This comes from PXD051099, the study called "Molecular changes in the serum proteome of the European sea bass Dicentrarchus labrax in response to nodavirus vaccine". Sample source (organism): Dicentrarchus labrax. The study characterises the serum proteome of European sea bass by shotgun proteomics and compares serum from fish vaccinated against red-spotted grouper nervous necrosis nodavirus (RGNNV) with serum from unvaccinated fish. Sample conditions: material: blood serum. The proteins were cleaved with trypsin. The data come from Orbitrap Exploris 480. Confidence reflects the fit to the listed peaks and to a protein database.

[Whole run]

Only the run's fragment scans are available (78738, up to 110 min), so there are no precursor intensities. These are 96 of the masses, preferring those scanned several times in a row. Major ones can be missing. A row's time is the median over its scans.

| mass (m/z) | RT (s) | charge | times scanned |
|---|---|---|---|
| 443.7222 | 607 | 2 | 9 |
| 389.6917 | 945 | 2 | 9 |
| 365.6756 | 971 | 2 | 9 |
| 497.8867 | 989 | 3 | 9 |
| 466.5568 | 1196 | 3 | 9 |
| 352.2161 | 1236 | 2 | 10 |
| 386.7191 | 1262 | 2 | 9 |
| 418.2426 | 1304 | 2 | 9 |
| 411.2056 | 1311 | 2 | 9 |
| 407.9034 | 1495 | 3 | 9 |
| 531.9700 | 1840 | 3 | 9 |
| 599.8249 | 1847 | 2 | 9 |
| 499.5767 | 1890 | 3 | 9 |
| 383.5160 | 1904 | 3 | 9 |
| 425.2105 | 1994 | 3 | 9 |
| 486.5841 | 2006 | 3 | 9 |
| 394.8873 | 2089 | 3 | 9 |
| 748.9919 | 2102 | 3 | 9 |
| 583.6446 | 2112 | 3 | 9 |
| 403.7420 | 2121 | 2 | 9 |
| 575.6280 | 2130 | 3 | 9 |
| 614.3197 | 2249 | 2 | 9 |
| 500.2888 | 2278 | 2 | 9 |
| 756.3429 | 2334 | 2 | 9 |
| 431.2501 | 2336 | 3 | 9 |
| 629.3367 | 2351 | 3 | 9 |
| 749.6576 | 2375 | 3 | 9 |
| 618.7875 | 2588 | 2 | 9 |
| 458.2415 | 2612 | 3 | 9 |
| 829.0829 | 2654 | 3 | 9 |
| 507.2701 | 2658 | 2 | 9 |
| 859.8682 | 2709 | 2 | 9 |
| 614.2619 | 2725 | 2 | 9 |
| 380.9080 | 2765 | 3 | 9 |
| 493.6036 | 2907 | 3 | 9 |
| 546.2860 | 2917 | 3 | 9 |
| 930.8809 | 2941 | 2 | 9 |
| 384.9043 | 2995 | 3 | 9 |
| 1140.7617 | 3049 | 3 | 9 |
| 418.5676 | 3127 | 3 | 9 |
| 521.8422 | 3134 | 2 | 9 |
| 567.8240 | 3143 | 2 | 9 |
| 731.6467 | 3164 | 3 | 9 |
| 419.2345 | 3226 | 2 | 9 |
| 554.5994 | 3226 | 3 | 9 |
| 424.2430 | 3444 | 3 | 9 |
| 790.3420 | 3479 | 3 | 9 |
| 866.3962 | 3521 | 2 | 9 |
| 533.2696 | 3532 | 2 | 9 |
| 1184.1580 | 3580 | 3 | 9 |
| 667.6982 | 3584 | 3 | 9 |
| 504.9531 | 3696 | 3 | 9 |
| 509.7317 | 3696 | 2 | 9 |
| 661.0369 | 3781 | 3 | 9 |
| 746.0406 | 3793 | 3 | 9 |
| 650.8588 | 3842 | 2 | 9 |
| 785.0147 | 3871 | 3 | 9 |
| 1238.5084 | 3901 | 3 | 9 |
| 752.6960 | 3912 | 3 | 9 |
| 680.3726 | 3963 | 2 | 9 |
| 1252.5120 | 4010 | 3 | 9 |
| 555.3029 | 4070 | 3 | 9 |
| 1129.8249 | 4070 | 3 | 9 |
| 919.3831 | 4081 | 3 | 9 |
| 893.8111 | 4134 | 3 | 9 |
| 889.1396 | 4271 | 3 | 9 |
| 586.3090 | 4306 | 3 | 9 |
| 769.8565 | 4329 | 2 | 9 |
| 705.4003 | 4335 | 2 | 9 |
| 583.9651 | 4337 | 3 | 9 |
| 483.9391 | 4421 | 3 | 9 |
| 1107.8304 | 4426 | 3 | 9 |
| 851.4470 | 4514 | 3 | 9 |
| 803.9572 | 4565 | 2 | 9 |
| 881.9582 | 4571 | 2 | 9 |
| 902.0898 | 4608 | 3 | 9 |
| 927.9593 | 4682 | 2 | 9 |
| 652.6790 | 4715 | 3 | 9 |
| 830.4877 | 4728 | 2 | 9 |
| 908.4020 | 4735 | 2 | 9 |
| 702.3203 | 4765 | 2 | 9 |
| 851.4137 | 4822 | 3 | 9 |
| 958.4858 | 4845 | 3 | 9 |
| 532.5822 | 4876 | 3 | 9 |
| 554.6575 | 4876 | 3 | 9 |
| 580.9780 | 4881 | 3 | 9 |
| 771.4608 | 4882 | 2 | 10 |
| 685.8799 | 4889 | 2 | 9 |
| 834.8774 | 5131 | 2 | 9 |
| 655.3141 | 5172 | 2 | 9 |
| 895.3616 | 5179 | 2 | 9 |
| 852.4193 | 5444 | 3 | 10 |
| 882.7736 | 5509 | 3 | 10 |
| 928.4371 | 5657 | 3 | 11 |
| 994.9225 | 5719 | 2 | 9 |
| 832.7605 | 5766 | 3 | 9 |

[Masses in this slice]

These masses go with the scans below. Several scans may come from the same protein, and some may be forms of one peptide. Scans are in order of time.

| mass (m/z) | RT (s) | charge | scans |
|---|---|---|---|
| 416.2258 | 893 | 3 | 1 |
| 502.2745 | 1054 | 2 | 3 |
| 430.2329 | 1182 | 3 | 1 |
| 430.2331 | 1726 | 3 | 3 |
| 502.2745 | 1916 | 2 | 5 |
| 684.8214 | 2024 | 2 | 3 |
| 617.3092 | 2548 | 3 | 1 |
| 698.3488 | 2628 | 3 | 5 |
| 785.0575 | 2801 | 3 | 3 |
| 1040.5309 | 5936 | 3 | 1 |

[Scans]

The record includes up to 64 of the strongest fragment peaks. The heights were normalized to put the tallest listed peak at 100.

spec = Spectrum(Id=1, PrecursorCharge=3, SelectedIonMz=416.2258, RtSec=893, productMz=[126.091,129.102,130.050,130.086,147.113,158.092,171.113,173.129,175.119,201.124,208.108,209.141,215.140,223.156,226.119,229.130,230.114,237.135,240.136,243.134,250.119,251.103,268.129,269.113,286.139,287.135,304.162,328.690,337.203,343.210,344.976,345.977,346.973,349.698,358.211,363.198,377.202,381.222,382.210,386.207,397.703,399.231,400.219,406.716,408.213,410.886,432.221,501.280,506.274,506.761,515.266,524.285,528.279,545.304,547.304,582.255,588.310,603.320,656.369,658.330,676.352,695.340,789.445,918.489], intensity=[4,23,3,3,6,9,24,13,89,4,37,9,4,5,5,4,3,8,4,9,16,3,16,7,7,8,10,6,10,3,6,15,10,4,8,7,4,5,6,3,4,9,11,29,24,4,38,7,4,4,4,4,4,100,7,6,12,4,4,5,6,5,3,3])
Assignments: y1 +K (147.113); y7 (789.445); y8 +E (918.489); b2 +VT (201.124); y1-H2O (129.102); y1-NH3 (130.086); y9-NH3^2+ (515.266); a2 (173.129)
Possible sequences: {"VTQELNTAKDK": "90%"}
Further peaks fit a co-eluting peptide: HVSISHSGTPAR, 3+, precursor 416.89. Ions: y1 (175.119); b2 (237.135); y3 (343.210); y5 (501.280); b5 (524.285); y6 (588.310)

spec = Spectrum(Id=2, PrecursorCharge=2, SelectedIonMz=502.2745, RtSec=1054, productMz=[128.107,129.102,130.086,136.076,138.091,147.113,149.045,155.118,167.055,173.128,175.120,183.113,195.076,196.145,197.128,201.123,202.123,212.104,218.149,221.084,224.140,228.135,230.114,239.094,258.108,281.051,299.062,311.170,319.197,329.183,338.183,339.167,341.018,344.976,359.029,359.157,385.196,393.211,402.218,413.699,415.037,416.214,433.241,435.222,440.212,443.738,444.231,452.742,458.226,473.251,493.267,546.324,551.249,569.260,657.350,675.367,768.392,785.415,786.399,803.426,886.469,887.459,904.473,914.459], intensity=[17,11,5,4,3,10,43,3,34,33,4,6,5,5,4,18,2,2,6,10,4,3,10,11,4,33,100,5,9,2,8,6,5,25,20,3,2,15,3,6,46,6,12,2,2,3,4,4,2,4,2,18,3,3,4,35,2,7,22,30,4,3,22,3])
Compared with scan 1, this peptide measures about 243.12 Da lighter. The peaks in common include that scan's b2 and y1. Shifted by that mass: that scan's y7 to 546.324 (y5 here), y8 to 675.367 (y6 here).
Assignments: y1 +K (147.113); y2 +A (218.149); y3 +T (319.197); y4 +N (433.241); y5 +L (546.324); y6 +E (675.367); y6^2+ (338.183); y7 +Q (803.426); y7^2+ (402.218); y8 +T (904.473); y8^2+ (452.742); b2 +VT (201.123); b3 +Q (329.183); b4 +E (458.226); b7 +LNT (786.399); y1-H2O (129.102); y1-NH3 (130.086); y4-NH3 (416.214); y6-H2O (657.350); y7-H2O (785.415); y7-H2O^2+ (393.211); y8-H2O (886.469); y8-H2O^2+ (443.738); y8-NH3^2+ (444.231); b2-H2O (183.113); b3-H2O (311.170); b4-H2O (440.212); b7-H2O (768.392); a2 (173.128); p-H2O^2+ (493.267); internal TQ-H2O (212.104); internal LN (228.135); internal TQ (230.114); internal QE (258.108); internal TQE (359.157)
Possible sequences: {"VTQELNTAK": "99%"}

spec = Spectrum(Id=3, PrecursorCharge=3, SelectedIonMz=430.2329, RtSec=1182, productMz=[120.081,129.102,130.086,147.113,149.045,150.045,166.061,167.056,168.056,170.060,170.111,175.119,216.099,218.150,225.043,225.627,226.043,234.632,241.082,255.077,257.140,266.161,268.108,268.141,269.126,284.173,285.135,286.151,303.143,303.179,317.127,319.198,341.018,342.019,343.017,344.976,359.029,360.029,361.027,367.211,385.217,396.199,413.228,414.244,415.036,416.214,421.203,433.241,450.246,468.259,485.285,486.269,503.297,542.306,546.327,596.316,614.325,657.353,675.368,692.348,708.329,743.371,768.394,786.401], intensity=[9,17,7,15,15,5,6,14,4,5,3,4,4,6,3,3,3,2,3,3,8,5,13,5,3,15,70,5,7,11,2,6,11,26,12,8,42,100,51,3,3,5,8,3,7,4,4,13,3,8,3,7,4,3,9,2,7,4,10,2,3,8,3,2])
Compared with scan 2, the neutral mass is about 285.14 Da heavier. The peaks in common include scan 2's y1, y2, y3, y4, y5 and y6. Moved by the same mass: scan 2's b2 to 486.269 (b4 here), b3 to 614.325 (b5 here), b4 to 743.371 (b6 here).
Assignments: y1 +K (147.113); y2 +A (218.150); y3 +T (319.198); y4 +N (433.241); y5 +L (546.327); y6 +E (675.368); b2 +ER (286.151); b3 +V (385.217); b4 +T (486.269); b5 +Q (614.325); b6 +E (743.371); y1-H2O (129.102); y1-NH3 (130.086); y4-NH3 (416.214); y6-H2O (657.353); y7-NH3 (786.401); b2-H2O (268.141); b2-NH3 (269.126); b3-H2O (367.211); b4-H2O (468.259); b4-H2O^2+ (234.632); b5-H2O (596.316)
Possible sequences: {"ERVTQELNTAK": "99%"}

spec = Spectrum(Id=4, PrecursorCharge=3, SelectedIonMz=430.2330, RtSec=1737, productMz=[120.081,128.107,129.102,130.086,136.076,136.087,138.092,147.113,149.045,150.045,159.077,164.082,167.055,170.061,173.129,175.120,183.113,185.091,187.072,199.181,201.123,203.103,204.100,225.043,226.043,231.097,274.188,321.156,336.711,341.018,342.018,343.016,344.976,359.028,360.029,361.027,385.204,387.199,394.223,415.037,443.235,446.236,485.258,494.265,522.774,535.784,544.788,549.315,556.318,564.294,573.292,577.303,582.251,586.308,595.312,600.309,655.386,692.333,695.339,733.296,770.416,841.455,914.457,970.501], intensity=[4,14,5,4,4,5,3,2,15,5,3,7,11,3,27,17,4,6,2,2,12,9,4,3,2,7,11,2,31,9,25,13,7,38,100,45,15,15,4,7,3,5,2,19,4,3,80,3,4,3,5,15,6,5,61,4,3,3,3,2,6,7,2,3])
Assignments: y1 +R (175.120); y5^2+ (336.711); y6^2+ +D (394.223); y8^2+ +EA (494.265); y9^2+ +T (544.788); y10^2+ +T (595.312); b2 +VT (201.123); y3-NH3 (443.235); y4-NH3 (556.318); y5-NH3 (655.386); y6-NH3 (770.416); y7-NH3 (841.455); y8-NH3 (970.501); y8-H2O^2+ (485.258); y9-H2O^2+ (535.784); y10-H2O^2+ (586.308); b2-H2O (183.113); a2 (173.129)
Possible sequences: {"VTTEADVLRER": "99%"}

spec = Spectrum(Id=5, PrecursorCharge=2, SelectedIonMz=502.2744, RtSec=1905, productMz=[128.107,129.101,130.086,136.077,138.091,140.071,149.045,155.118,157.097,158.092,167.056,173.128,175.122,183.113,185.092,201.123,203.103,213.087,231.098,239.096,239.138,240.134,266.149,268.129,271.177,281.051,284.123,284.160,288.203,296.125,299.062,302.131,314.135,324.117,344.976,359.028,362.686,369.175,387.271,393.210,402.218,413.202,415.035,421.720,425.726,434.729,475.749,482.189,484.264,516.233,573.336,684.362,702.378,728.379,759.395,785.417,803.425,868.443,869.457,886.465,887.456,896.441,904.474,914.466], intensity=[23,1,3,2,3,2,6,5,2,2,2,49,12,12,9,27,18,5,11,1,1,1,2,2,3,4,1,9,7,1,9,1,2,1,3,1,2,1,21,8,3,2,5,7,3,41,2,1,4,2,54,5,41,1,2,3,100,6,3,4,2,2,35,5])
Compared with scan 4, the neutral mass is about 285.14 Da lighter. The peaks in common include scan 4's b2 and y1. Shifted by that mass, divided by the ion's charge: that scan's y9^2+ to 402.218 (y7^2+ here).
Assignments: y1 +R (175.122); y2 +L (288.203); y3 +V (387.271); y5 +AD (573.336); y6 +E (702.378); y7 +T (803.425); y7^2+ (402.218); y8 +T (904.474); b2 +VT (201.123); y1-NH3 (158.092); y2-NH3 (271.177); y6-H2O (684.362); y7-H2O (785.417); y7-H2O^2+ (393.210); y8-H2O (886.465); b2-H2O (183.113); b3-H2O (284.160); b4-H2O (413.202); a2 (173.128); internal TT-H2O (185.092); internal TT (203.103); internal TE-H2O (213.087); internal TE (231.098)
Possible sequences: {"VTTEADVLR": "99%"}

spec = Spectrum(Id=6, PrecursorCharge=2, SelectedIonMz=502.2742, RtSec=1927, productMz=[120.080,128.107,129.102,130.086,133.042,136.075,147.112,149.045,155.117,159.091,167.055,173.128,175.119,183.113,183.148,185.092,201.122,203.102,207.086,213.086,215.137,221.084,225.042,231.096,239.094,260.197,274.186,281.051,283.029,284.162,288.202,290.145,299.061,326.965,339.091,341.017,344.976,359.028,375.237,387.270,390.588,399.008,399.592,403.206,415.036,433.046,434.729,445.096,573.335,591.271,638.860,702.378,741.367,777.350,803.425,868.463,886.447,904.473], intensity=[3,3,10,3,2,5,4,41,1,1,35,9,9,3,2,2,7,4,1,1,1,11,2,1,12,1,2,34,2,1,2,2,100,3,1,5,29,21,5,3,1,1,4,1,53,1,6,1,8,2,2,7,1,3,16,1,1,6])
Same precursor as scan 5 and at about the same time. Recurring here: scan 5's b2, y1, y2, y3, y5, y6, y7 and y8.
Assignments: y1 +R (175.119); y2 +L (288.202); y3 +V (387.270); y5 +AD (573.335); y6 +E (702.378); y7 +T (803.425); y8 +T (904.473); b2 +VT (201.122); b2-H2O (183.113); b3-H2O (284.162); a2 (173.128)
Possible sequences: {"VTTEADVLR": "90%"}

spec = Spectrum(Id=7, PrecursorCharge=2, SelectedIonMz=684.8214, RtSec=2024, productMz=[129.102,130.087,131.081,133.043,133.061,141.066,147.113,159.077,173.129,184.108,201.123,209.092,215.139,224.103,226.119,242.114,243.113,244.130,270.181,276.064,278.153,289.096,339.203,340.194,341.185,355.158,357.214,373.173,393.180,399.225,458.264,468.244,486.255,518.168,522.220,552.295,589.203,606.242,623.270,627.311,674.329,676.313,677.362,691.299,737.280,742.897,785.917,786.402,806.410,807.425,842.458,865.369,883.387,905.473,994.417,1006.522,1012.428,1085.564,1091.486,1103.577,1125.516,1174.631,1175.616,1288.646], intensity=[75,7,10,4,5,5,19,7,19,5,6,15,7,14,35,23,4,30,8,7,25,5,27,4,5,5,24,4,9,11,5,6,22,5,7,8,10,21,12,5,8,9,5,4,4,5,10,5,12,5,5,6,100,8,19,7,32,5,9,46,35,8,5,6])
Assignments: y1 +K (147.113); y2 +M (278.153); y3 +D (393.180); y4 +E (522.220); y5 +T (623.270); y7 +PY (883.387); y8 +E (1012.428); y9 +L (1125.516); y10^2+ +K (627.311); b2 +DK (244.130); b3 +L (357.214); b4 +E (486.255); b9 (1091.486); y1-H2O (129.102); y1-NH3 (130.087); y5-NH3 (606.242); y7-H2O (865.369); y8-H2O (994.417); b2-H2O (226.119); b3-H2O (339.203); b4-H2O (468.244); a4 (458.264); p-NH3^2+ (676.313); internal PYTEDM (737.280)
Possible sequences: {"DKLEPYTEDMK": "99%"}

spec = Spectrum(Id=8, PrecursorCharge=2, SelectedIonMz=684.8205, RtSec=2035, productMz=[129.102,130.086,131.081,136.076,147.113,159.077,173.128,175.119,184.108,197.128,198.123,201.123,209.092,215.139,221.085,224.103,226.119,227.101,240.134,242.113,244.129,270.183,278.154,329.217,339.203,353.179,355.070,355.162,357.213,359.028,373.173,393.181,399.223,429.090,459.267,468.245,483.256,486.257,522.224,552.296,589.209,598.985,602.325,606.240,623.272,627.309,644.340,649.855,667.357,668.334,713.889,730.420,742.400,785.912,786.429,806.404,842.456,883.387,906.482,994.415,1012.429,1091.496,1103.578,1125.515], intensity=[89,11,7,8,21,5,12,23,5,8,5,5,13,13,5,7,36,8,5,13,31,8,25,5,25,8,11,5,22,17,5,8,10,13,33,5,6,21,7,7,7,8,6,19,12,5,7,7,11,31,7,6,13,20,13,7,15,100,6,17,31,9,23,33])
Same precursor as scan 7 and at about the same time. Recurring here: scan 7's y2, y3, y4, y5, y7, y8, y9 and y10^2+.
Assignments: y1 +K (147.113); y2 +M (278.154); y3 +D (393.181); y4 +E (522.224); y5 +T (623.272); y7 +PY (883.387); y8 +E (1012.429); y9 +L (1125.515); y10^2+ +K (627.309); b2 +DK (244.129); b3 +L (357.213); b4 +E (486.257); b9 (1091.496); y1-H2O (129.102); y1-NH3 (130.086); y5-NH3 (606.240); y8-H2O (994.415); b2-H2O (226.119); b2-NH3 (227.101); b3-H2O (339.203); b4-H2O (468.245); a3 (329.217); Imm-Y (136.076)
Possible sequences: {"DKLEPYTEDMK": "99%"}

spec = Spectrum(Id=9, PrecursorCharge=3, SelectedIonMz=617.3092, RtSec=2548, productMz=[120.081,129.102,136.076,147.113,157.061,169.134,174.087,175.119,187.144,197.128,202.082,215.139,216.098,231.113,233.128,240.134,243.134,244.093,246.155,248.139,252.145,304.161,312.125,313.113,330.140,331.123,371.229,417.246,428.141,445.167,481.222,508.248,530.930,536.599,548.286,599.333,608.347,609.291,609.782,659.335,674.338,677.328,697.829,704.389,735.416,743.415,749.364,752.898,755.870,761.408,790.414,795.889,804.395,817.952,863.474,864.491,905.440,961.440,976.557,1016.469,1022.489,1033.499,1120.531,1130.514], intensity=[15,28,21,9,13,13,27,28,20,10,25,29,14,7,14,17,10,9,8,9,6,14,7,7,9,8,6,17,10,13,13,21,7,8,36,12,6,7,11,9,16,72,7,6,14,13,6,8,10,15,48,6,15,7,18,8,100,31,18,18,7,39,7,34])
Assignments: y1 +R (175.119); y6 (743.415); y11^2+ (674.338); y12^2+ +Y (755.870); y13^2+ +P (804.395); y13^3+ (536.599); b2 +LE (243.134); y13-NH3^2+ (795.889); a2 (215.139); Imm-Y (136.076)
Possible sequences: {"LEPYTEDMKAQIQQR": "90%"}
Further peaks fit a co-eluting peptide: NSQDIEMLER, 2+, precursor 617.79. Ions: b2 (202.082); y2 (304.161); b3 (330.140); y3 (417.246); b4 (445.167); y4 (548.286); y5 (677.328); y6 (790.414); y7 (905.440); y8 (1033.499); y9 (1120.531)

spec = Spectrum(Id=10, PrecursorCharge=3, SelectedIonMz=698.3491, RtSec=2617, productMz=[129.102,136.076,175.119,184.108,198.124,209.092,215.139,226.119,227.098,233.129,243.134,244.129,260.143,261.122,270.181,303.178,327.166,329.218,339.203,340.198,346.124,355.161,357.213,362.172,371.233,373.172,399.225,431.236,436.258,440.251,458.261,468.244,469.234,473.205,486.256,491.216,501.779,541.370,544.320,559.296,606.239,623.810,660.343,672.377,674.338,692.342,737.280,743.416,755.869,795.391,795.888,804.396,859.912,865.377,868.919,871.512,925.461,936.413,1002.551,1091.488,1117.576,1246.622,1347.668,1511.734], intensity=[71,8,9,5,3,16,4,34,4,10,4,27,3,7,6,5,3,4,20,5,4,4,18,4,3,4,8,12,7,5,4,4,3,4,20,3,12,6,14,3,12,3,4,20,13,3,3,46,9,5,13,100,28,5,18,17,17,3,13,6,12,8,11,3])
Compared with scan 9, this peptide measures about 243.12 Da heavier. Shared peaks include scan 9's y1, y6, y11^2+, y12^2+ and y13^2+. Shifted by that mass: that scan's b2 to 486.256 (b4 here).
Assignments: y1 +R (175.119); y2 +Q (303.178); y3 +Q (431.236); y4 +I (544.320); y5 +Q (672.377); y6 +A (743.416); y7 +K (871.512); y7^2+ (436.258); y8 +M (1002.551); y8^2+ (501.779); y9 +D (1117.576); y9^2+ (559.296); y10 +E (1246.622); y10^2+ (623.810); y11 +T (1347.668); y11^2+ (674.338); y12^2+ +Y (755.869); y13^2+ +P (804.396); y14^2+ +E (868.919); y15^2+ +L (925.461); b2 +DK (244.129); b3 +L (357.213); b4 +E (486.256); b9 (1091.488); y13-H2O^2+ (795.391); y13-NH3^2+ (795.888); y14-H2O^2+ (859.912); b2-H2O (226.119); b3-H2O (339.203); b4-H2O (468.244); b4-NH3 (469.234); a3 (329.218); a4 (458.261); p-H2O^3+ (692.342); internal LE-CO (215.139); internal PY-CO (233.129); internal LE (243.134); internal MK (260.143); internal PY (261.122); internal TED (346.124); internal PYT (362.172); internal EPYT (491.216); internal PYTED (606.239); internal PYTEDM (737.280); Imm-Y (136.076)
Possible sequences: {"DKLEPYTEDMKAQIQQR": "99%"}

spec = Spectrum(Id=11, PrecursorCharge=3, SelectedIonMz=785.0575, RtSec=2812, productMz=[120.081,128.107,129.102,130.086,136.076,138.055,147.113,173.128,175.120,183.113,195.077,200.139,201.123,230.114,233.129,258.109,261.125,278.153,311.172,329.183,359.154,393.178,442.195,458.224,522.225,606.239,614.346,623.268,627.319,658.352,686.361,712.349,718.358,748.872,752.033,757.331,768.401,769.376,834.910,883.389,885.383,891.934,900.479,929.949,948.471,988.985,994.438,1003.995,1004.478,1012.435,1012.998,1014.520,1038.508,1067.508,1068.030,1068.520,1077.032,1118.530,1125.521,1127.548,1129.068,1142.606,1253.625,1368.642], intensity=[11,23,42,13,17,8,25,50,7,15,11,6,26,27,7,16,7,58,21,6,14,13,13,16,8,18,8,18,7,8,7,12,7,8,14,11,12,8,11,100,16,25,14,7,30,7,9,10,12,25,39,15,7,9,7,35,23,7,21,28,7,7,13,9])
Relative to scan 7, this peptide measures about 984.52 Da heavier. The peaks in common include that scan's y2, y3, y4, y5, y7, y8, y9 and y10^2+.
Assignments: y1 +K (147.113); y2 +M (278.153); y3 +D (393.178); y4 +E (522.225); y5 +T (623.268); y7 +PY (883.389); y7^2+ (442.195); y8 +E (1012.435); y9 +L (1125.521); y10 +K (1253.625); y10^2+ (627.319); y11 +D (1368.642); y12^2+ +K (748.872); y14^2+ +TA (834.910); y15^2+ +N (891.934); y16^2+ +L (948.471); y17^2+ +E (1012.998); y18^2+ +Q (1077.032); y18^3+ (718.358); y19^2+ +T (1127.548); y19^3+ (752.033); b2 +VT (201.123); b3 +Q (329.183); b4 +E (458.224); b18^2+ (1038.508); y1-H2O (129.102); y1-NH3 (130.086); y2-NH3 (261.125); y5-NH3 (606.239); y8-H2O (994.438); y17-H2O^2+ (1003.995); y17-NH3^2+ (1004.478); y18-H2O^2+ (1068.030); y18-NH3^2+ (1068.520); y19-H2O^2+ (1118.530); b2-H2O (183.113); b3-H2O (311.172); b7-H2O (768.401); b7-NH3 (769.376); a2 (173.128); internal AK (200.139); internal TQ (230.114); internal QE (258.109); internal TQE (359.154); Imm-Y (136.076)
Possible sequences: {"VTQELNTAKDKLEPYTEDMK": "99%"}

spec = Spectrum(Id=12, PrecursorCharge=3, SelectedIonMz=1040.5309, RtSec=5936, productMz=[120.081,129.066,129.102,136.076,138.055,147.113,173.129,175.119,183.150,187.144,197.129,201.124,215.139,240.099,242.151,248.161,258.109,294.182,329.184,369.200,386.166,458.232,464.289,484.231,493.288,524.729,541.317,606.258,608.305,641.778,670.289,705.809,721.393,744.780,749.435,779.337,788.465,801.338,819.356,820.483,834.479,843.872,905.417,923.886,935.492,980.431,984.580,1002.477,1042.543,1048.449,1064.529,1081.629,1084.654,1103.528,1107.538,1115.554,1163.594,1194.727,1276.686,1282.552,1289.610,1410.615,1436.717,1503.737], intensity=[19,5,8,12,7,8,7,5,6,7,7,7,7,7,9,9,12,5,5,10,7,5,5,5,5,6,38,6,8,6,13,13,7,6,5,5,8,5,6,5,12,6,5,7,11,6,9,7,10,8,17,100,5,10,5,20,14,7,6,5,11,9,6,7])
Assignments: y1 +K (147.113); y2 +T (248.161); y9 (984.580); y10 +P (1081.629); y10^2+ (541.317); b2 +LT (215.139); b8 (819.356); y1-H2O (129.102); b2-H2O (197.129); b8-H2O (801.338); a2 (187.144); internal PPV (294.182); internal SLQ (329.184); internal QEQ (386.166); internal PPVAQD (608.305); Imm-Y (136.076)
Possible sequences: {"LTESADMASTYAVSLQEQLPPVAQDLITK": "90%"}
Further peaks fit a co-eluting peptide: SHREPYYDYAGAFQC[+57.0215]LVEDAGEVAFVK, 3+, precursor 1041.15. Ions: y4 (464.289); y9 (935.492); b8 (1048.449); y10 (1064.529); y11 (1163.594); y12 (1276.686); b10 (1282.552); b12 (1410.615); y13 (1436.717)

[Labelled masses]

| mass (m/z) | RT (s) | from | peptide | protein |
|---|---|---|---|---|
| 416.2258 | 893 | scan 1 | VTQELNTAKDK | Apolipoprotein A-IV (A0A8C4DD04) |
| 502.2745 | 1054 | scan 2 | VTQELNTAK | Apolipoprotein A-IV (A0A8C4DD04) |
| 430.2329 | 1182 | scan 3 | ERVTQELNTAK | Apolipoprotein A-IV (A0A8C4DD04) |
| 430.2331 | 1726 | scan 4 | VTTEADVLRER | Apolipoprotein A-IV (A0A8C4DD04) |
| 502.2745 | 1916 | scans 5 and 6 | VTTEADVLR | Apolipoprotein A-IV (A0A8C4DD04) |
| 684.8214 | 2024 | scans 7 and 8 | DKLEPYTEDMK | Apolipoprotein A-IV (A0A8C4DD04) |
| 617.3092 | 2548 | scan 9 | LEPYTEDMKAQIQQR | Apolipoprotein A-IV (A0A8C4DD04) |
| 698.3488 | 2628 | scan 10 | DKLEPYTEDMKAQIQQR | Apolipoprotein A-IV (A0A8C4DD04) |
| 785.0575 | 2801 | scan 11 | VTQELNTAKDKLEPYTEDMK | Apolipoprotein A-IV (A0A8C4DD04) |
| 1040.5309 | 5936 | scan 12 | LTESADMASTYAVSLQEQLPPVAQDLITK | Apolipoprotein A-IV (A0A8C4DD04) |

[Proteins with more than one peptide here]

- Scans 1, 2, 3, 4, 5, 6, 7, 8, 9, 10, 11 and 12: 10 peptides of Apolipoprotein A-IV (A0A8C4DD04). These scans cover residues 98-163 of its 286 residues.